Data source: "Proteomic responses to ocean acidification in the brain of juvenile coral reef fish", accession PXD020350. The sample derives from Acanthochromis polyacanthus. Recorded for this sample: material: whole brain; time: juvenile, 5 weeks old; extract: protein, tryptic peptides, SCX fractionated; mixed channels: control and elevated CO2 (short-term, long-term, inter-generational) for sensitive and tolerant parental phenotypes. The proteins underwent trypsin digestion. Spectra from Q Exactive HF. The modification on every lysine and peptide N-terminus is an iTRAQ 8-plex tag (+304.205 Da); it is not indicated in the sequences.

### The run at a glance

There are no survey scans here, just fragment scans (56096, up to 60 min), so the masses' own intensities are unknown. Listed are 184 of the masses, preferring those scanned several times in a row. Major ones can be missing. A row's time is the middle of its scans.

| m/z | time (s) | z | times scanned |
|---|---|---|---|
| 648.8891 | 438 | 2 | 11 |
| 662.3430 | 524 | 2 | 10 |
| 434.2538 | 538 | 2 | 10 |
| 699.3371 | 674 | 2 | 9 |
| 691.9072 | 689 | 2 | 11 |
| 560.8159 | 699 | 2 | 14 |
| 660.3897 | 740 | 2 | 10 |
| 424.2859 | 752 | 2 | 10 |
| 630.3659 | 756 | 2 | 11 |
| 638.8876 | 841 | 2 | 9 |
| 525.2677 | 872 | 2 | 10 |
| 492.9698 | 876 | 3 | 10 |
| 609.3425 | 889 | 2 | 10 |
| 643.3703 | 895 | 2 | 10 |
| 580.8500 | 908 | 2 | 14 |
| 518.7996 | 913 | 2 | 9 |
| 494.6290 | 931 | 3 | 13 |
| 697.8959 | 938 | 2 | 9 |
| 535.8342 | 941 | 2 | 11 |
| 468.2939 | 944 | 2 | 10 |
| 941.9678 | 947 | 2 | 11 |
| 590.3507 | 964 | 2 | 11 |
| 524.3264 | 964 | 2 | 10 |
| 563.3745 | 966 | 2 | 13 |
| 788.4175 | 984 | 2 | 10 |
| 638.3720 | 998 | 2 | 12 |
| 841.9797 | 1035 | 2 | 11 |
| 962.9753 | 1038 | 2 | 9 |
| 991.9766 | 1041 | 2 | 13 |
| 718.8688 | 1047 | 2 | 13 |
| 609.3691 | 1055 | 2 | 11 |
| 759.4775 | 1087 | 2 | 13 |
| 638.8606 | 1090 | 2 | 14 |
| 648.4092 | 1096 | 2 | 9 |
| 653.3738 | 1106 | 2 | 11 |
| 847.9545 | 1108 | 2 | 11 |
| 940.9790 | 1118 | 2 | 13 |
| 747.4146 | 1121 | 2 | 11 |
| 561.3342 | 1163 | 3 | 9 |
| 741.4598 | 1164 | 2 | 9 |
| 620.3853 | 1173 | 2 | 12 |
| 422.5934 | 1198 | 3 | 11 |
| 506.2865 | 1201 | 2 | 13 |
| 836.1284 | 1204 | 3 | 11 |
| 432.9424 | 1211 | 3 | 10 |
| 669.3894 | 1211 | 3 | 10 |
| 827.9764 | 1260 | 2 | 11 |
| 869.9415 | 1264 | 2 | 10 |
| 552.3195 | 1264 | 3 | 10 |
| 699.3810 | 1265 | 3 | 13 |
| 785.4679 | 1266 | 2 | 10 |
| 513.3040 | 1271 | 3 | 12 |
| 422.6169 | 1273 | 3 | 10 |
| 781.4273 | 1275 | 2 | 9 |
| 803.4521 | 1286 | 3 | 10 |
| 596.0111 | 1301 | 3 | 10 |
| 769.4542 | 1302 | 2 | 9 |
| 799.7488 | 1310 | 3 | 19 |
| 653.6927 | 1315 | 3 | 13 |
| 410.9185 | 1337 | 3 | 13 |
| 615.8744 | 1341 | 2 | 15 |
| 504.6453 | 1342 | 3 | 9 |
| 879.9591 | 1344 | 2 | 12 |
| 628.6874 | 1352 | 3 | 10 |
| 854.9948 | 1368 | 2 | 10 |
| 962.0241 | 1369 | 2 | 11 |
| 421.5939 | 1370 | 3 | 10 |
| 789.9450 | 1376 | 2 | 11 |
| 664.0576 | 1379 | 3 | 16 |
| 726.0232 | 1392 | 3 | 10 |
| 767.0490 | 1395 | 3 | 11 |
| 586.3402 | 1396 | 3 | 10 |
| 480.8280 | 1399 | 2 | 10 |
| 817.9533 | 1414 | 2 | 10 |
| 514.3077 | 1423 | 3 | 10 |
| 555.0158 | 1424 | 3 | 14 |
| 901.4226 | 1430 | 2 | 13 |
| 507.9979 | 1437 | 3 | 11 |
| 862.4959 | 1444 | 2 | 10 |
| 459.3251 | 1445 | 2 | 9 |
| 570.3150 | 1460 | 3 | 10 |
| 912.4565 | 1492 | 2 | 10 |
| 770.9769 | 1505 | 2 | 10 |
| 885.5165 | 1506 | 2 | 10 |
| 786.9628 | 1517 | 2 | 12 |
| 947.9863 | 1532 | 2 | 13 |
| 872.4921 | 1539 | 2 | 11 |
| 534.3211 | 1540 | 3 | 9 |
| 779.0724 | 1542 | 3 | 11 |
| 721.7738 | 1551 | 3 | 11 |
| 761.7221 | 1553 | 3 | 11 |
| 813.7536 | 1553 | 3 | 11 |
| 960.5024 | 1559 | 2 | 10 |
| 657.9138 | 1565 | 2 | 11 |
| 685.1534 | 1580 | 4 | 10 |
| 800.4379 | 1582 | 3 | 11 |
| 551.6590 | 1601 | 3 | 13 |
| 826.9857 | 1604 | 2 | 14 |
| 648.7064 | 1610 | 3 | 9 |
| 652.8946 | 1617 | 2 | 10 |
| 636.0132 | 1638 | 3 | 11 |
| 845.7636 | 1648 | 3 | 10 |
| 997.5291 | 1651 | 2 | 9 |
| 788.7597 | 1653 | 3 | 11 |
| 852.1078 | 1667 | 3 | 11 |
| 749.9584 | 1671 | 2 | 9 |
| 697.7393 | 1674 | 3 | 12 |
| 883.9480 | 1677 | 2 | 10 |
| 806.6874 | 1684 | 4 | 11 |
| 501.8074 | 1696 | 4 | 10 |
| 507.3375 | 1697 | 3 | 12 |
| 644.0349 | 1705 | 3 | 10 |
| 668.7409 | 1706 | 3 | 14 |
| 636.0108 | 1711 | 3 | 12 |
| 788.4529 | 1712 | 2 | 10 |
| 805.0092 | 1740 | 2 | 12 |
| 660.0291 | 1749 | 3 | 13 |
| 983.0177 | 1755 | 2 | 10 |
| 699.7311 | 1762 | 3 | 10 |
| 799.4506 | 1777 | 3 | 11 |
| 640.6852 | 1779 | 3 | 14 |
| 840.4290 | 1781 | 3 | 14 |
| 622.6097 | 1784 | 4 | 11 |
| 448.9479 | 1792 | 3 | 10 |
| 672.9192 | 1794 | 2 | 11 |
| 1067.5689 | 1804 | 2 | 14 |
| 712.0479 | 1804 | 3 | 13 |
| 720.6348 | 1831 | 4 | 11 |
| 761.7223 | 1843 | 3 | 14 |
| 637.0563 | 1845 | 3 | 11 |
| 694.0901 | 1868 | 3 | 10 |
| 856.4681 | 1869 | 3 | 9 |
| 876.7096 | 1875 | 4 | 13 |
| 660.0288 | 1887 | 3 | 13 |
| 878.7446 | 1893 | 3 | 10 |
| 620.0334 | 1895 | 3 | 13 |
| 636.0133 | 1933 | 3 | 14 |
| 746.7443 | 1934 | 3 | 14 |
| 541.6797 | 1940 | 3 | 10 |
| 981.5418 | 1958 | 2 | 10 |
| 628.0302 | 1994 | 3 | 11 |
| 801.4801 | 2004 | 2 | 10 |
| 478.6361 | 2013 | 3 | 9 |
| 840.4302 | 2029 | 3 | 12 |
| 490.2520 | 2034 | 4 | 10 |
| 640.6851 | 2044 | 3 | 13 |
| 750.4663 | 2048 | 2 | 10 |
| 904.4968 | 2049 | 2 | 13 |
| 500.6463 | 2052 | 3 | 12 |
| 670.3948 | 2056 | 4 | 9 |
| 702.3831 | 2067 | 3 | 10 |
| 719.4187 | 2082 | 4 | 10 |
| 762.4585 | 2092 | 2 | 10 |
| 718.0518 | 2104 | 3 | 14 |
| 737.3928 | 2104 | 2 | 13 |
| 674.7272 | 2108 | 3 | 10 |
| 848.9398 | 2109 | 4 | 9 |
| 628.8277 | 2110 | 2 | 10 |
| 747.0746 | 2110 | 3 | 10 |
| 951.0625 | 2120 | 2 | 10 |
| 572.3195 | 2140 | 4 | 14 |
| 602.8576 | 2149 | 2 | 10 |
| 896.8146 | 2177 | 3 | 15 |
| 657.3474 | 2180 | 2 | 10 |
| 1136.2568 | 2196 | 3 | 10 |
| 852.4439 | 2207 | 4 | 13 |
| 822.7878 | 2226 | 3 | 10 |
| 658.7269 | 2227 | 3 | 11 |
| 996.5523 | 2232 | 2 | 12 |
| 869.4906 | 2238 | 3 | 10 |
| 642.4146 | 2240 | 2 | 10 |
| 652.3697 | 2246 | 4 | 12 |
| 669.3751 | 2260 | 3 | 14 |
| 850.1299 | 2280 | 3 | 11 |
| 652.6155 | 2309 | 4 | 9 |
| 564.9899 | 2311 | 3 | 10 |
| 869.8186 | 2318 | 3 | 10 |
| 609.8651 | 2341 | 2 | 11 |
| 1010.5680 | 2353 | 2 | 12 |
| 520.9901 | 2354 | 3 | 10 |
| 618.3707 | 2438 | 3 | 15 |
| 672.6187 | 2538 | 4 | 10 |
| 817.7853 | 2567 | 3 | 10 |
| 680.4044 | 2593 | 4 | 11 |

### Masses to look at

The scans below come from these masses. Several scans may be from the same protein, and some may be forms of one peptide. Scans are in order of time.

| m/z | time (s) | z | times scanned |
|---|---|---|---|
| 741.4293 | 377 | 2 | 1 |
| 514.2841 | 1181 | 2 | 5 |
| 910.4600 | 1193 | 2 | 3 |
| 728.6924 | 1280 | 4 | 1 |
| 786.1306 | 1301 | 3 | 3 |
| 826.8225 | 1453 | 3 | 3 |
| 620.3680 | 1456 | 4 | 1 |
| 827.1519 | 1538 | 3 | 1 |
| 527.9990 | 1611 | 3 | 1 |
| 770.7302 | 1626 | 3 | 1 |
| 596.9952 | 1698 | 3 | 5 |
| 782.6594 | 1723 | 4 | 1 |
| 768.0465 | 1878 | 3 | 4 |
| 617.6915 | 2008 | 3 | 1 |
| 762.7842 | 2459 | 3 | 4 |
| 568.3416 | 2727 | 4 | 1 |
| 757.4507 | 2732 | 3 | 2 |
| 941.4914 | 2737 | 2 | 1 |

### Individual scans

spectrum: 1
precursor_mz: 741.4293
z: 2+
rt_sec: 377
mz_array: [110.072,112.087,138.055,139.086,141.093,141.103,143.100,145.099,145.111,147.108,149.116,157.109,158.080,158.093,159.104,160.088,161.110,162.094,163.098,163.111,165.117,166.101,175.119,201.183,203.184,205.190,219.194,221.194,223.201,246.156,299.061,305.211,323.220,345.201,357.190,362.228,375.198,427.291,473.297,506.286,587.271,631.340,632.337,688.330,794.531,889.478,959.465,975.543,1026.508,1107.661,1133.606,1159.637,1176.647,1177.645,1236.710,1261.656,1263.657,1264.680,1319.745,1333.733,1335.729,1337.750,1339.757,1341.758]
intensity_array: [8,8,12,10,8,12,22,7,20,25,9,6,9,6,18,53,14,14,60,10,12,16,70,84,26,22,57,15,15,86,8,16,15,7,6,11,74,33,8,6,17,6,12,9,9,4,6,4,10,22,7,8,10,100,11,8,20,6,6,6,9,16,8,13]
Ions assigned:
mz,ion
112.09,imm(R-NH3)
157.11,y1-H2O
158.09,y1-NH3
175.12,y1
246.16,y2
305.21,cleaved tag
357.19,y3-H2O
362.23,b1
375.20,y3
587.27,y5
688.33,y6
794.53,b2
1107.66,b5
1236.71,b6
Best candidate: GKTPDEAR, 99%
From: Glucose-6-phosphate isomerase (A0A3Q1G0C1)

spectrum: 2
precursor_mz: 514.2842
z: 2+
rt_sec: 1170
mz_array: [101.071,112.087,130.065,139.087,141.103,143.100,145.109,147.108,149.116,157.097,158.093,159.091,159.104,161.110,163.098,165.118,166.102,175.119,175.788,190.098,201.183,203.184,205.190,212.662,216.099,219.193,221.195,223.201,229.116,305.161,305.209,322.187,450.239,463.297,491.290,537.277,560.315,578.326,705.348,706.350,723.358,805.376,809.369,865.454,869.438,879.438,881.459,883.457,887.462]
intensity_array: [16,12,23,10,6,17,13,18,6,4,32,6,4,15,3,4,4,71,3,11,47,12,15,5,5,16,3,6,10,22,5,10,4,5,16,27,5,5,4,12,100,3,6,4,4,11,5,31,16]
Ions assigned: nothing assigned
Best candidate: unidentified

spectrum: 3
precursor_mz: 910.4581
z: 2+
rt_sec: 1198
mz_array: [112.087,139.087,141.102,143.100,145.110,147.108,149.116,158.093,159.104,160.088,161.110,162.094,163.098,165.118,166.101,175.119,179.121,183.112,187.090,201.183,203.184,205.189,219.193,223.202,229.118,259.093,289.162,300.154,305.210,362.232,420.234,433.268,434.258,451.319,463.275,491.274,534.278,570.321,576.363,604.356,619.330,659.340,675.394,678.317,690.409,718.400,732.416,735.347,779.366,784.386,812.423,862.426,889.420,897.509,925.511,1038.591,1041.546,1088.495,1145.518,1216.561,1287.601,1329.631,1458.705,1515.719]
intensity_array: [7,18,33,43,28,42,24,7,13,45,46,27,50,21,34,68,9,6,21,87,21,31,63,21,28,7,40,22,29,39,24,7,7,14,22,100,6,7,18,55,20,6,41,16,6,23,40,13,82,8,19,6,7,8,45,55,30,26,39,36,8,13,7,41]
Ions assigned:
mz,ion
112.09,imm(R-NH3)
158.09,y1-NH3
175.12,y1
289.16,y3
305.21,cleaved tag
362.23,b1
463.28,a2
491.27,b2
576.36,a3
604.36,b3
675.39,b4
678.32,y6
732.42,b5
779.37,y7
1041.55,b8
1088.50,y10
1145.52,y11
1216.56,y12
1329.63,y13
Best candidate: GEIAGPPDTPYEGGR, 99%
From: Ubiquitin-conjugating enzyme E2 K (UBE2K, A0A3Q1G7H7)

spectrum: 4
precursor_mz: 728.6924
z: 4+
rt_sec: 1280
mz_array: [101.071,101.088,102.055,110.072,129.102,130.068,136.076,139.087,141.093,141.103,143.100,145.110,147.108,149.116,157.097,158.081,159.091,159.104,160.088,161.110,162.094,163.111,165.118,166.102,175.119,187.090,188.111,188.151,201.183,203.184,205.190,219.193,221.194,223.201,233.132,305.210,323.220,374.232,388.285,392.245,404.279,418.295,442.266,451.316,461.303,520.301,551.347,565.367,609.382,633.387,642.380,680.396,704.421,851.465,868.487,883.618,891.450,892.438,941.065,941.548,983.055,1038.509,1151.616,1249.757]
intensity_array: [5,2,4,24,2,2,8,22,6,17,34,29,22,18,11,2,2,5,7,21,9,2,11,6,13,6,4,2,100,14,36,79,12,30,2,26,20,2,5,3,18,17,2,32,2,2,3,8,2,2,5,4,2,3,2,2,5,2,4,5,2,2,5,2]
Ions assigned:
mz,ion
102.06,imm(E)
305.21,cleaved tag
404.28,b1
451.32,y1
551.35,b2
642.38,b6(2+)
680.40,b3
851.47,b5
883.62,y2
Best candidate: VFEGNKPSNSIVFKK via the M+1 peak, 85% or something else, 15%
From: Glucose-6-phosphate isomerase (A0A3Q1G0C1)

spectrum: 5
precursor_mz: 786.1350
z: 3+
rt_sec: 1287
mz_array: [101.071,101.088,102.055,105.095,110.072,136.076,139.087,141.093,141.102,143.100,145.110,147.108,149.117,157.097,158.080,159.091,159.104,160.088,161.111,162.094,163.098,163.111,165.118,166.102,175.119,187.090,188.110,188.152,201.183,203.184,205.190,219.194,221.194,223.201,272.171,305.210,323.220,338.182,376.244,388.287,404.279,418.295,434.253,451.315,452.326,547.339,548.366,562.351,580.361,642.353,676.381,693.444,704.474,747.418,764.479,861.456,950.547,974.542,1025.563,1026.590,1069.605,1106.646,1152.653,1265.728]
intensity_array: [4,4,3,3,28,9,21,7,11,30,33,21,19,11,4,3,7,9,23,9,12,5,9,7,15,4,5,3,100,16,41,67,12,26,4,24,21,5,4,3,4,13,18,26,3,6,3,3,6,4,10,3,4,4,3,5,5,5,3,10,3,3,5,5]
Ions assigned:
mz,ion
102.06,imm(E)
305.21,cleaved tag
434.25,b1
451.32,y1
547.34,b2
562.35,y2-H2O
580.36,y2
676.38,b3
693.44,y3
747.42,b4
764.48,y4
861.46,b6
950.55,y6
974.54,b7
Best candidate: ELEAGGLKGEALEK, 90%
From: Glucose-6-phosphate isomerase (A0A3Q1G0C1)

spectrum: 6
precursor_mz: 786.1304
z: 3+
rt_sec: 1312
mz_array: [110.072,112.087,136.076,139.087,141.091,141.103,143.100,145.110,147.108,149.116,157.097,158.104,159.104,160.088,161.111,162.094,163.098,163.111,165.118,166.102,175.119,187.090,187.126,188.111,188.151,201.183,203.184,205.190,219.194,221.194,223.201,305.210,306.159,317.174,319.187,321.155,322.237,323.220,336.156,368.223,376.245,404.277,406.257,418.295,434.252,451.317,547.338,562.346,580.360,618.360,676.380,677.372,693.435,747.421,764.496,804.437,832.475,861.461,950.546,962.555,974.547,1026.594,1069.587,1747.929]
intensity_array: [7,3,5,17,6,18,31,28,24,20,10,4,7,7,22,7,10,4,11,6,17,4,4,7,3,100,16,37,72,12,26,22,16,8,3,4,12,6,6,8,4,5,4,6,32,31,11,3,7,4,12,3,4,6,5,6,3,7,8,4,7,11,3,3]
The same precursor as scan 5 and at about the same time. Recurring here: scan 5's b3, b4, b6, b7, y1, y2, y3 and y6.
Ions assigned:
mz,ion
305.21,cleaved tag
406.26,a1
434.25,b1
451.32,y1
547.34,b2
562.35,y2-H2O
580.36,y2
676.38,b3
693.44,y3
747.42,b4
804.44,b5
832.48,b11(2+)
861.46,b6
950.55,y6
974.55,b7
Best candidate: ELEAGGLKGEALEK, 99%
From: Glucose-6-phosphate isomerase (A0A3Q1G0C1)

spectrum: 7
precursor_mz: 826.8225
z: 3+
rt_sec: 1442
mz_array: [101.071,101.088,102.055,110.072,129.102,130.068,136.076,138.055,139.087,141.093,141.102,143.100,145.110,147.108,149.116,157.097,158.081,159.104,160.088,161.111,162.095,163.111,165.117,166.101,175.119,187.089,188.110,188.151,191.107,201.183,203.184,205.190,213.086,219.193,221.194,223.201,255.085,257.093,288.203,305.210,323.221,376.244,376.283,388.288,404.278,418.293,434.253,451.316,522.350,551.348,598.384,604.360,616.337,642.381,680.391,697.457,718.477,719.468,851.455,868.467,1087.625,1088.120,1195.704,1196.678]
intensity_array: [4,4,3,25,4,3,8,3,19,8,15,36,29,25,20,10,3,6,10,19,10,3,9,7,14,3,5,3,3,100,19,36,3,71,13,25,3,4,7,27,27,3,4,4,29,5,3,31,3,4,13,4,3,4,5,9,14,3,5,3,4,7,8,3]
Ions assigned:
mz,ion
102.06,imm(E)
305.21,cleaved tag
376.28,a1
404.28,b1
451.32,y1
551.35,b2
598.38,y2
642.38,b6(2+)
680.39,b3
697.46,y3
851.46,b5
1195.70,y8
Best candidate: VFEGNKPSNSIVFK, 90%
From: Glucose-6-phosphate isomerase (A0A3Q1G0C1)

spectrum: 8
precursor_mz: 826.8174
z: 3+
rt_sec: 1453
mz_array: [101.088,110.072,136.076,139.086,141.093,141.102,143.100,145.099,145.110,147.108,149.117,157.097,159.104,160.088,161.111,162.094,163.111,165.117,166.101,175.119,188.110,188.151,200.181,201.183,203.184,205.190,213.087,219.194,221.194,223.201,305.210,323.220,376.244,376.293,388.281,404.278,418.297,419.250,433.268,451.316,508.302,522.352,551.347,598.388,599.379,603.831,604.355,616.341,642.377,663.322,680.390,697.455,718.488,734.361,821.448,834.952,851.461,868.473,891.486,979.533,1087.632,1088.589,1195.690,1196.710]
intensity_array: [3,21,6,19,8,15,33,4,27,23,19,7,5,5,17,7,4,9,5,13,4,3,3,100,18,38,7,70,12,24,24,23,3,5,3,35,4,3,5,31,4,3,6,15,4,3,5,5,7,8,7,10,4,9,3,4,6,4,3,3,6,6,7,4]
Same precursor as scan 7 and at about the same time. Shared peaks include scan 7's b2, b3, b5, b6(2+), y1, y2, y3 and y8.
Ions assigned:
mz,ion
305.21,cleaved tag
376.29,a1
404.28,b1
451.32,y1
551.35,b2
598.39,y2
642.38,b6(2+)
680.39,b3
697.46,y3
834.95,b10(2+)
851.46,b5
1195.69,y8
Best candidate: VFEGNKPSNSIVFK, 99%
From: Glucose-6-phosphate isomerase (A0A3Q1G0C1)

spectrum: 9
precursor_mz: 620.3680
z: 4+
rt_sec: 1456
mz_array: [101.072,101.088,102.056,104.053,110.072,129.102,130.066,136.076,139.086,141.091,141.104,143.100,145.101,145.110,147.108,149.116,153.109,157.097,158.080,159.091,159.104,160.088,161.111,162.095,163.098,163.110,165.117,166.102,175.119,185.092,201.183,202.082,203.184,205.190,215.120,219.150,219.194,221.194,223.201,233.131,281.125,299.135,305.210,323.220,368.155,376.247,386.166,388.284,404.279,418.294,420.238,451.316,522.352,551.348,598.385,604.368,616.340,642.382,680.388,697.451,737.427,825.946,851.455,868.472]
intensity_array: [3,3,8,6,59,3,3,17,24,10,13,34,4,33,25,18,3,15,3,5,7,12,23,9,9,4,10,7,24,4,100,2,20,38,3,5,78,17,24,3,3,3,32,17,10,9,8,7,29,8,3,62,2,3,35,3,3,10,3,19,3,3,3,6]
The same neutral mass as scan 7, in a different charge state and at about the same time. Shared peaks include that scan's b1, b2, b3, b5, b6(2+), y1, y2 and y3.
Ions assigned:
mz,ion
102.06,imm(E)
305.21,cleaved tag
404.28,b1
451.32,y1
551.35,b2
598.39,y2
642.38,b6(2+)
680.39,b3
697.45,y3
825.95,b10-H2O(2+)
851.46,b5
Best candidate: VFEGNKPSNSIVFK, 99%
From: Glucose-6-phosphate isomerase (A0A3Q1G0C1)

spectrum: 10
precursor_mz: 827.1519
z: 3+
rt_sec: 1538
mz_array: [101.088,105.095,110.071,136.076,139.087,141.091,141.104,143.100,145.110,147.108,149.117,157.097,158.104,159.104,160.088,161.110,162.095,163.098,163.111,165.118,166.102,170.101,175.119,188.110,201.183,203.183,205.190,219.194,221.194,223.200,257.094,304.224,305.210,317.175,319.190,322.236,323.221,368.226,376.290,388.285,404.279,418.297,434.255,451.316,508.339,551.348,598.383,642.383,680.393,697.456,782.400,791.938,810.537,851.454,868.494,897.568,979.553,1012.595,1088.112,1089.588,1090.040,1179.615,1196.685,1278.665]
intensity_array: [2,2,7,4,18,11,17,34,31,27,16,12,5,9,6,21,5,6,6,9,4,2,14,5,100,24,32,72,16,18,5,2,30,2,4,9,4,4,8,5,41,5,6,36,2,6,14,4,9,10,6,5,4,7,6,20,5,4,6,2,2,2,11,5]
Relative to scan 7, this peptide measures about 0.99 Da heavier. Shared peaks include that scan's b1, b2, b3, b5, b6(2+), y1, y2 and y3. Shifted by that mass: that scan's y8 to 1196.69.
Ions assigned:
mz,ion
305.21,cleaved tag
376.29,a1
404.28,b1
451.32,y1
551.35,b2
598.38,y2
642.38,b6(2+)
680.39,b3
697.46,y3
791.94,b9(2+)
810.54,y4
851.45,b5
897.57,y5
1012.60,y6
1196.69,y8
Best candidate: VFEGNKPSN(+0.98)SIVFK, 99%
From: Glucose-6-phosphate isomerase (A0A3Q1G0C1)

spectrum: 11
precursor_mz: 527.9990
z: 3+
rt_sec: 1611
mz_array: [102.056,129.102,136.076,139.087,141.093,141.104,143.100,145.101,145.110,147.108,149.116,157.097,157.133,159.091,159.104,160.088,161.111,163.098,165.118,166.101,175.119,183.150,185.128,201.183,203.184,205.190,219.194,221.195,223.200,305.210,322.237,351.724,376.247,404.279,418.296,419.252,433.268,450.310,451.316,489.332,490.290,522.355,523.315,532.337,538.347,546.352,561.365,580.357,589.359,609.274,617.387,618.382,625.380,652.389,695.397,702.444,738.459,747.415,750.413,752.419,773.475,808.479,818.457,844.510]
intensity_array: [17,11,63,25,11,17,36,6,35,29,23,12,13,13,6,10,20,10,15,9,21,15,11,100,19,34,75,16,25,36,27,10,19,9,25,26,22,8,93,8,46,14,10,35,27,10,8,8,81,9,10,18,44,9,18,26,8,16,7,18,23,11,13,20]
Ions assigned:
mz,ion
305.21,cleaved tag
419.25,b1
451.32,y1
490.29,b2
538.35,y2
561.37,a3
589.36,b3
625.38,y3
702.44,b4
738.46,y4
773.48,b5
844.51,b6
Best candidate: NAVIAALSSK, 99%
From: Ubiquitin-conjugating enzyme E2 K (UBE2K, A0A3Q1G7H7)

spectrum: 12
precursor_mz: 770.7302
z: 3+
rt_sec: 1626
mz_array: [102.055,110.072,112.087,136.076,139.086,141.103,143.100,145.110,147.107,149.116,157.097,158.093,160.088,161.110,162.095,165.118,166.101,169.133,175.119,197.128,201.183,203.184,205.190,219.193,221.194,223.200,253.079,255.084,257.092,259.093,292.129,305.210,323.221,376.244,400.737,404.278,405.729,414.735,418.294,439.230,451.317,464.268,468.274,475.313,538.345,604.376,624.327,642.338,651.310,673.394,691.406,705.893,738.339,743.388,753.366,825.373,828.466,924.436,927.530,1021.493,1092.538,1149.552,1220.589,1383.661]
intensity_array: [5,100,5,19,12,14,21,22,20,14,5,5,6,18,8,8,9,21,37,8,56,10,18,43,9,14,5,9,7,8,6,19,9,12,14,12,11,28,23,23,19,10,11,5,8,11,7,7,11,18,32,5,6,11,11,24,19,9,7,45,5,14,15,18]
Ions assigned:
mz,ion
110.07,imm(H)
112.09,imm(R-NH3)
136.08,imm(Y)
158.09,y1-NH3
169.13,int PV-CO
175.12,y1
197.13,int PV
292.13,int YAG
305.21,cleaved tag
405.73,b4-H2O(2+)
414.74,b4(2+)
418.29,b1
439.23,y3
464.27,b5(2+)
604.38,b2
651.31,y5
673.39,b3-H2O
691.41,b3
738.34,y6
825.37,y7
828.47,b4
924.44,y8
927.53,b5
1021.49,y9
1092.54,y10
1149.55,y11
1220.59,y12
1383.66,y13
Best candidate: LWSHVYAGAPVSSPDYTR, 99%
From: Ubiquitin-conjugating enzyme E2 K (UBE2K, A0A3Q1G7H7)

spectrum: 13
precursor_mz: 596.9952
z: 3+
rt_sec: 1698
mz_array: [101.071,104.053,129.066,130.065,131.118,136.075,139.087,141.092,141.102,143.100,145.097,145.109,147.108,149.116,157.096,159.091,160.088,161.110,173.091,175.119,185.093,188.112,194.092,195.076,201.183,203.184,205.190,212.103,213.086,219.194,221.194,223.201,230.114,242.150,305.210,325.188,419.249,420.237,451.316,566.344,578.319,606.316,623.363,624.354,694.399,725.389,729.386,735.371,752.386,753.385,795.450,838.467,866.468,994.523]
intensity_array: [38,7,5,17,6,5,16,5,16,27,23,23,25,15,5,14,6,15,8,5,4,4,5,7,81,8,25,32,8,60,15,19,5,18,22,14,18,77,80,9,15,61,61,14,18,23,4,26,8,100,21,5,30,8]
Ions assigned:
mz,ion
101.07,imm(Q)
129.07,int AG
145.10,int TA-CO
159.09,imm(W)
173.09,int TA
212.10,int QT-H2O
230.11,int QT
242.15,int LQ
305.21,cleaved tag
420.24,b1
451.32,y1
566.34,y2
578.32,a2
606.32,b2
623.36,y3
694.40,y4
725.39,a3
735.37,b3-H2O
753.39,b3
795.45,y5
838.47,a4
866.47,b4
994.52,b5
Best candidate: DWFLQTAGDK, 99%
From: Glucose-6-phosphate isomerase (A0A3Q1G0C1)

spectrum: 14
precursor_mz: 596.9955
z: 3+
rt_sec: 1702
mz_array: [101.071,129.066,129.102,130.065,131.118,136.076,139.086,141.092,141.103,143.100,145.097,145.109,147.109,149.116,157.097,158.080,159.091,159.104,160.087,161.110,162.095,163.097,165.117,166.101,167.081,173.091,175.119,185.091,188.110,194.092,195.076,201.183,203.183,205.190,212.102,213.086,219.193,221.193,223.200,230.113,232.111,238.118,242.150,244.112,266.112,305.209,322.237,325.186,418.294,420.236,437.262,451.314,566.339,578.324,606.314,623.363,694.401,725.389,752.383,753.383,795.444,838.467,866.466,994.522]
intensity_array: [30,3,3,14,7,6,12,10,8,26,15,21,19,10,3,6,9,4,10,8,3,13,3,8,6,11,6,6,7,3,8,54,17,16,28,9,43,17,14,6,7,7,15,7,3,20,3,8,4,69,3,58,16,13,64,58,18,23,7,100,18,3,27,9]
Same precursor as scan 13 and at about the same time. Shared peaks include scan 13's b3, b4, b5, y1, y2, y3, y4 and y5.
Ions assigned:
mz,ion
101.07,imm(Q)
129.07,int AG
145.10,int TA-CO
159.09,imm(W)
173.09,int TA
212.10,int QT-H2O
230.11,int QT
242.15,int LQ
305.21,cleaved tag
420.24,b1
451.31,y1
566.34,y2
578.32,a2
606.31,b2
623.36,y3
694.40,y4
725.39,a3
753.38,b3
795.44,y5
838.47,a4
866.47,b4
994.52,b5
Best candidate: DWFLQTAGDK, 99%
From: Glucose-6-phosphate isomerase (A0A3Q1G0C1)

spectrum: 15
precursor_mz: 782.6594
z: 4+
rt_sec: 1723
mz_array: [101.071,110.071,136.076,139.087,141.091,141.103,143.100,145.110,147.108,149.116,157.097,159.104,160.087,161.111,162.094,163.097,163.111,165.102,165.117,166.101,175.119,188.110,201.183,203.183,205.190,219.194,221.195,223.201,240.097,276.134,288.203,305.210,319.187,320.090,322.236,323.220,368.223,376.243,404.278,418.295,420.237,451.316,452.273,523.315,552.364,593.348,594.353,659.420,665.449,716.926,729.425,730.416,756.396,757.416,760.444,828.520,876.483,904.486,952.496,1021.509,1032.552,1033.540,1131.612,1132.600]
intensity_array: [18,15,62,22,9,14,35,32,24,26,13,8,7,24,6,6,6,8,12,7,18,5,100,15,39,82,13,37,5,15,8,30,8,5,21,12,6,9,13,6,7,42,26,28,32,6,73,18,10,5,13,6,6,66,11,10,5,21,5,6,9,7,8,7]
Ions assigned:
mz,ion
101.07,imm(Q)
136.08,imm(Y)
305.21,cleaved tag
320.09,int GDM(+15.99)
451.32,y1
523.32,b2
552.36,y2
594.35,b3
659.42,y6(2+)
665.45,y3
716.93,y7(2+)
729.43,a4
757.42,b4
760.44,y8(2+)
828.52,y4
904.49,b5
1032.55,b6
Best candidate: FAAYFQQGDM(+15.99)ESN(+0.98)GKYITK, 98%
From: Glucose-6-phosphate isomerase (A0A3Q1G0C1)

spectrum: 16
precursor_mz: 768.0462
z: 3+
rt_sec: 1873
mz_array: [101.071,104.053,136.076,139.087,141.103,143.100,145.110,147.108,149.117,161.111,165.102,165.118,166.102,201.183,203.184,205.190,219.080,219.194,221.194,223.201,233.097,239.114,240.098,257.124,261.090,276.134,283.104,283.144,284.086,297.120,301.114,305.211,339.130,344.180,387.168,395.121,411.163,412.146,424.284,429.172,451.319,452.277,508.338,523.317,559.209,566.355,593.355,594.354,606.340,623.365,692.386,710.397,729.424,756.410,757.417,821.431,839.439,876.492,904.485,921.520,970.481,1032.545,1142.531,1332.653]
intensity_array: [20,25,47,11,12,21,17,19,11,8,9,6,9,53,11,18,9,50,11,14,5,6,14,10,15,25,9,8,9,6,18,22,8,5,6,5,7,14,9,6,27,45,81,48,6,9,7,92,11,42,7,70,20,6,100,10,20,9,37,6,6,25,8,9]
Relative to scan 15, the neutral mass is about 825.49 Da lighter. Recurring here: scan 15's b2, b3, b4, b5, b6 and y1.
Ions assigned:
mz,ion
101.07,imm(Q)
104.05,imm(M)
136.08,imm(Y)
233.10,int ME-CO
257.12,int QQ
261.09,int ME
276.13,int FQ
301.11,int QGD
305.21,cleaved tag
424.28,a1
429.17,int QQGD
451.32,y1
452.28,b1
508.34,y2
523.32,b2
566.36,a3
594.35,b3
606.34,y3-NH3
623.37,y3
692.39,y4-H2O
710.40,y4
729.42,a4
757.42,b4
821.43,y5-H2O
839.44,y5
876.49,a5
904.49,b5
970.48,y6
1032.55,b6
1142.53,y8
1332.65,b9
Best candidate: FAAYFQQGDMESN(+0.98)GK, 99%
From: Glucose-6-phosphate isomerase (A0A3Q1G0C1)

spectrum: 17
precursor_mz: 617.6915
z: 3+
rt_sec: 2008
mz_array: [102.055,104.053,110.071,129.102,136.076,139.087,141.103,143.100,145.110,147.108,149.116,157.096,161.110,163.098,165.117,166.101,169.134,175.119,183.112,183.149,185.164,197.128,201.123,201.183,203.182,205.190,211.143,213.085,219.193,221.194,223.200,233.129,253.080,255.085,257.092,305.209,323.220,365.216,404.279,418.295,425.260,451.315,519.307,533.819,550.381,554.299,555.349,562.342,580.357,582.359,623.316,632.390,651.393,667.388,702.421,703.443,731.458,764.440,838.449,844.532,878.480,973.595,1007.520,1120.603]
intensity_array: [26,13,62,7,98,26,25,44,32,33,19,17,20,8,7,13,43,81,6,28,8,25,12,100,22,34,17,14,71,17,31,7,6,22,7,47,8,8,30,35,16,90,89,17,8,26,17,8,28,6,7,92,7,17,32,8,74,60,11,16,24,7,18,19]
Ions assigned:
mz,ion
102.06,imm(E)
110.07,imm(H)
175.12,y1
305.21,cleaved tag
404.28,b1
425.26,y3
519.31,b2
554.30,y4
632.39,b3
667.39,y5
731.46,b4
764.44,y6
844.53,b5
878.48,y7
973.60,b6
1007.52,y8
1120.60,y9
Best candidate: VDLVLENPLELHR, 99%
From: Cadherin domain-containing protein (A0A3Q1G6F0)

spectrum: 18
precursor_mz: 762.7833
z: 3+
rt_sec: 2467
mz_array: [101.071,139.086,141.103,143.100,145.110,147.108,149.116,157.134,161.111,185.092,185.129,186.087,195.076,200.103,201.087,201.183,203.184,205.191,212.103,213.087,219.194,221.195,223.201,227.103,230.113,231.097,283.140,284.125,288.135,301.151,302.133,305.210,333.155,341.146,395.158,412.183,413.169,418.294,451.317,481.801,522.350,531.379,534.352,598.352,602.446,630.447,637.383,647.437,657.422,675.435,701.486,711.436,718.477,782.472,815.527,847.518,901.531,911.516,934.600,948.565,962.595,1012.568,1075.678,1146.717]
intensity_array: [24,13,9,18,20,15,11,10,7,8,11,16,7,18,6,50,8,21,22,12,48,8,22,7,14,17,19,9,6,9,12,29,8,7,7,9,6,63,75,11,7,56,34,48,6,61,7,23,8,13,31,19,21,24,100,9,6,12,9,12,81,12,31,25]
Ions assigned:
mz,ion
101.07,imm(Q)
157.13,int LA-CO
185.13,int LA
186.09,int AN
200.10,int AQ
201.09,int EA
212.10,int QT-H2O
213.09,int TE-H2O
230.11,int QT
231.10,int TE
283.14,int AQT-H2O
284.13,int TEA-H2O
301.15,int AQT
302.13,int TEA
305.21,cleaved tag
333.16,int ANF
418.29,b1
451.32,y1
531.38,b2
534.35,y2-CH4SO
598.35,y2
630.45,b3
647.44,y3-CH4SO
701.49,b4
711.44,y3
718.48,y4-CH4SO
782.47,y4
815.53,b5
847.52,y5-CH4SO
911.52,y5
934.60,a6
948.57,y6-CH4SO
962.60,b6
1012.57,y6
1075.68,b7
1146.72,b8
Best candidate: ILVANFLAQTEALM(+15.99)K, 99%
From: Glucose-6-phosphate isomerase (A0A3Q1G0C1)

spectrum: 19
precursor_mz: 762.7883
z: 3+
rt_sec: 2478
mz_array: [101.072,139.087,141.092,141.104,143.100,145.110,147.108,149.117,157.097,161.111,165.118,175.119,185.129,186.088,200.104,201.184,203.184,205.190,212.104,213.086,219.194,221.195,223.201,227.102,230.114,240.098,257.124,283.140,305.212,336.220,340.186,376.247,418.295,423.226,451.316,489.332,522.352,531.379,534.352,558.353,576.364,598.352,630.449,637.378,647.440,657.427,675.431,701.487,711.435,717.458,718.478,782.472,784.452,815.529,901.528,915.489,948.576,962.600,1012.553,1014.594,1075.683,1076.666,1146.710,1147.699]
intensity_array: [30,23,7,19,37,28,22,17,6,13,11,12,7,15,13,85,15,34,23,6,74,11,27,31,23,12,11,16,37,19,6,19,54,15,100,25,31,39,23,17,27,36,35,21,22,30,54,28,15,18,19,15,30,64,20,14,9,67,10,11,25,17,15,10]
The same precursor as scan 18 and at about the same time. Recurring here: scan 18's b6, b7, b8, y1, y2, y3, y4 and y6.
Ions assigned:
mz,ion
101.07,imm(Q)
305.21,cleaved tag
418.30,b1
451.32,y1
531.38,b2
534.35,y2-CH4SO
598.35,y2
630.45,b3
647.44,y3-CH4SO
701.49,b4
711.44,y3
718.48,y4-CH4SO
782.47,y4
815.53,b5
962.60,b6
1012.55,y6
1075.68,b7
1146.71,b8
Best candidate: ILVANFLAQTEALM(+15.99)K, 90%
From: Glucose-6-phosphate isomerase (A0A3Q1G0C1)

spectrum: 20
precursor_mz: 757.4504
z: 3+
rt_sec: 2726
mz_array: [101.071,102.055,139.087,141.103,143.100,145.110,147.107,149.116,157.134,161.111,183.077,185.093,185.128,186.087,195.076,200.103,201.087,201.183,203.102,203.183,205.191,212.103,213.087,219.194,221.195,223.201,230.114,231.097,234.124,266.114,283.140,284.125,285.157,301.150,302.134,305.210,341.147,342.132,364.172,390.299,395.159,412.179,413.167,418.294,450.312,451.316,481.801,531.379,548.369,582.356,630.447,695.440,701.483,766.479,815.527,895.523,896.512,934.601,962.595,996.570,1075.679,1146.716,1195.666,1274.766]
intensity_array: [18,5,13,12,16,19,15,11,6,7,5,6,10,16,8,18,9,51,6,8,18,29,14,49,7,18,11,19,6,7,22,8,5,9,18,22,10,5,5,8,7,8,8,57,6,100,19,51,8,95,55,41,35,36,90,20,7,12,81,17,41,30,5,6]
Relative to scan 18, this peptide measures about 16.00 Da lighter. Shared peaks include scan 18's b2, b3, b4, b5, b6, b7, b8 and y1. Moved by the same mass: scan 18's y2 to 582.36, y3 to 695.44, y4 to 766.48, y5 to 895.52, y6 to 996.57.
Ions assigned:
mz,ion
101.07,imm(Q)
102.06,imm(E)
157.13,int LA-CO
183.08,int EA-H2O
185.13,int LA
186.09,int AN
200.10,int AQ
201.09,int EA
203.10,int TE-CO
212.10,int QT-H2O
213.09,int TE-H2O
230.11,int QT
231.10,int TE
283.14,int AQT-H2O
284.13,int TEA-H2O
285.16,int VAN
301.15,int AQT
302.13,int TEA
305.21,cleaved tag
390.30,a1
418.29,b1
451.32,y1
531.38,b2
582.36,y2
630.45,b3
695.44,y3
701.48,b4
766.48,y4
815.53,b5
895.52,y5
934.60,a6
962.60,b6
996.57,y6
1075.68,b7
1146.72,b8
1195.67,y8
1274.77,b9
Best candidate: ILVANFLAQTEALMK, 99%
From: Glucose-6-phosphate isomerase (A0A3Q1G0C1)

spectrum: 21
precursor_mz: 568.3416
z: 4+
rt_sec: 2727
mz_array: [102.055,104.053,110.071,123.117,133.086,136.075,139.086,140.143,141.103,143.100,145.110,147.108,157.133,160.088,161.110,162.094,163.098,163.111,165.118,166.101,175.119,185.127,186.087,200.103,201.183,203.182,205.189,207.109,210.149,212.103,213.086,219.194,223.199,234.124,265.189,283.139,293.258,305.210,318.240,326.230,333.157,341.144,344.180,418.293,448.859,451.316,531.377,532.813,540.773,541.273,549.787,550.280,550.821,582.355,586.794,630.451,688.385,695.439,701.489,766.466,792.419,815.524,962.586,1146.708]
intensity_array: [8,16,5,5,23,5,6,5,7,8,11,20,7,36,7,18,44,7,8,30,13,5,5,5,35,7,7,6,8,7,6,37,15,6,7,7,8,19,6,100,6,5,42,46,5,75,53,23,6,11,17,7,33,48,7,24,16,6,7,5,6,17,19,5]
Same neutral mass as scan 20, at another charge and at about the same time. Shared peaks include scan 20's b4, b5, b6, b8, y1, y2, y3 and y4.
Ions assigned:
mz,ion
102.06,imm(E)
104.05,imm(M)
305.21,cleaved tag
418.29,b1
451.32,y1
531.38,b2
582.36,y2
630.45,b3
695.44,y3
701.49,b4
766.47,y4
815.52,b5
962.59,b6
1146.71,b8
Best candidate: ILVANFLAQTEALMK, 99%
From: Glucose-6-phosphate isomerase (A0A3Q1G0C1)

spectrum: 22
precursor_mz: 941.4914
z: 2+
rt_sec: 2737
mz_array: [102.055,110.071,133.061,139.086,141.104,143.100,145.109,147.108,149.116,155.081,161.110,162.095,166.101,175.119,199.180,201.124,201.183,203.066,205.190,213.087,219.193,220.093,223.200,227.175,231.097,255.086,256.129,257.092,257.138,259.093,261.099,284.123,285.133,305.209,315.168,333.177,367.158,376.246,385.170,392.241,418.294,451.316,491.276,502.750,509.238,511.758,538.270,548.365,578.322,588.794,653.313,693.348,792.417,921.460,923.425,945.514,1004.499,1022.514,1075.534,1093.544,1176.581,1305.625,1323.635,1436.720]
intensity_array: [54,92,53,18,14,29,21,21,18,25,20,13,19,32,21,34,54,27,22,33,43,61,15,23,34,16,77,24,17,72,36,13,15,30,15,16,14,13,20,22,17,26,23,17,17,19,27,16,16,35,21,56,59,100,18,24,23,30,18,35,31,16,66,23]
Ions assigned:
mz,ion
102.06,imm(E)
133.06,y1
203.07,y2-NH3
220.09,y2
315.17,y3-H2O
333.18,y3
392.24,b1
578.32,b2
693.35,b3
792.42,b4
921.46,b5
1004.50,b6-H2O
1022.51,b6
1075.53,b7-H2O
1093.54,b7
1176.58,b8-H2O
1305.63,b9-H2O
1323.64,b9
1436.72,b10
Best candidate: SWDVETATELLLSN, 99%
From: Ubiquitin-conjugating enzyme E2 K (UBE2K, A0A3Q1G7H7)

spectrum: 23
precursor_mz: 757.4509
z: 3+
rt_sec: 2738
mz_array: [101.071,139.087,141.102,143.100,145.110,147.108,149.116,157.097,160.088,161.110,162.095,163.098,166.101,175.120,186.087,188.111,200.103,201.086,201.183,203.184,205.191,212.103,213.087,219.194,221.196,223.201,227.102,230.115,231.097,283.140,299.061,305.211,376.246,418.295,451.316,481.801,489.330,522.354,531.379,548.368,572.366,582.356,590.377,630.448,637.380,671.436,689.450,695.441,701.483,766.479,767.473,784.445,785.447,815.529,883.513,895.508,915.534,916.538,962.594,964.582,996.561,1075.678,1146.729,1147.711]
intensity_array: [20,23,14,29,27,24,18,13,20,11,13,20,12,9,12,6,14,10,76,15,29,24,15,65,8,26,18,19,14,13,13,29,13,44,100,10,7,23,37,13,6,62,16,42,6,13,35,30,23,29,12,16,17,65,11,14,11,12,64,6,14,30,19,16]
The same precursor as scan 20 and at about the same time. Recurring here: scan 20's b5, b6, b7, y1, y2, y3, y4 and y6.
Ions assigned:
mz,ion
101.07,imm(Q)
305.21,cleaved tag
418.30,b1
451.32,y1
531.38,b2
582.36,y2
630.45,b3
695.44,y3
701.48,b4
766.48,y4
815.53,b5
962.59,b6
996.56,y6
1075.68,b7
Best candidate: ILVANFLAQTEALMK, 99%
From: Glucose-6-phosphate isomerase (A0A3Q1G0C1)
Likely co-fragmented peptide: ALTVPELTQQVFDAK [z=3] - b2 489.33, y2 522.35, b3 590.38, y3 637.38, b4 689.45, y4 784.45, y5 883.51

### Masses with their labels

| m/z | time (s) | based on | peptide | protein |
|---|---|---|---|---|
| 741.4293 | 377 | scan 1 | GKTPDEAR | Glucose-6-phosphate isomerase (A0A3Q1G0C1) |
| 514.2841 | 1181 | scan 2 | unlabelled | - |
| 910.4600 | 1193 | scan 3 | GEIAGPPDTPYEGGR | UBE2K |
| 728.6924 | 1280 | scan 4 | VFEGNKPSNSIVFKK via the M+1 peak | Glucose-6-phosphate isomerase (A0A3Q1G0C1) |
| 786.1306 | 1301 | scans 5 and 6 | ELEAGGLKGEALEK | Glucose-6-phosphate isomerase (A0A3Q1G0C1) |
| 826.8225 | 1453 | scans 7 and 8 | VFEGNKPSNSIVFK | Glucose-6-phosphate isomerase (A0A3Q1G0C1) |
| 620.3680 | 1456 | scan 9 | VFEGNKPSNSIVFK | Glucose-6-phosphate isomerase (A0A3Q1G0C1) |
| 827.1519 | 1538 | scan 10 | VFEGNKPSN(+0.98)SIVFK | Glucose-6-phosphate isomerase (A0A3Q1G0C1) |
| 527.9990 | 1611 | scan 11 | NAVIAALSSK | UBE2K |
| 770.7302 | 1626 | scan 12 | LWSHVYAGAPVSSPDYTR | UBE2K |
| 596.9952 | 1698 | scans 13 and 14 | DWFLQTAGDK | Glucose-6-phosphate isomerase (A0A3Q1G0C1) |
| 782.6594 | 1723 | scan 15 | FAAYFQQGDM(+15.99)ESN(+0.98)GKYITK | Glucose-6-phosphate isomerase (A0A3Q1G0C1) |
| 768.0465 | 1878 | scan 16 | FAAYFQQGDMESN(+0.98)GK | Glucose-6-phosphate isomerase (A0A3Q1G0C1) |
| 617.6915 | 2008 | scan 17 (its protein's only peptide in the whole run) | VDLVLENPLELHR | Cadherin domain-containing protein (A0A3Q1G6F0) (rests on one peptide) |
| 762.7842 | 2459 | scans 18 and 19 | ILVANFLAQTEALM(+15.99)K | Glucose-6-phosphate isomerase (A0A3Q1G0C1) |
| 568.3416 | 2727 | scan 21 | ILVANFLAQTEALMK | Glucose-6-phosphate isomerase (A0A3Q1G0C1) |
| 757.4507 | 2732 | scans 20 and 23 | ILVANFLAQTEALMK | Glucose-6-phosphate isomerase (A0A3Q1G0C1) |
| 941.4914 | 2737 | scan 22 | SWDVETATELLLSN | UBE2K |

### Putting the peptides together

- Scans 1, 4, 5, 6, 7, 8, 9, 10, 13, 14, 15, 16, 18, 19, 20, 21 and 23: 8 peptides of Glucose-6-phosphate isomerase (A0A3Q1G0C1). These scans cover residues 219-228, 321-339, 397-419, 421-434 and 440-454 of its 527 residues.
- Scans 3, 11, 12 and 22: 4 peptides of Ubiquitin-conjugating enzyme E2 K (UBE2K, A0A3Q1G7H7). These scans cover residues 41-55, 147-164 and 177-200 of its 200 residues.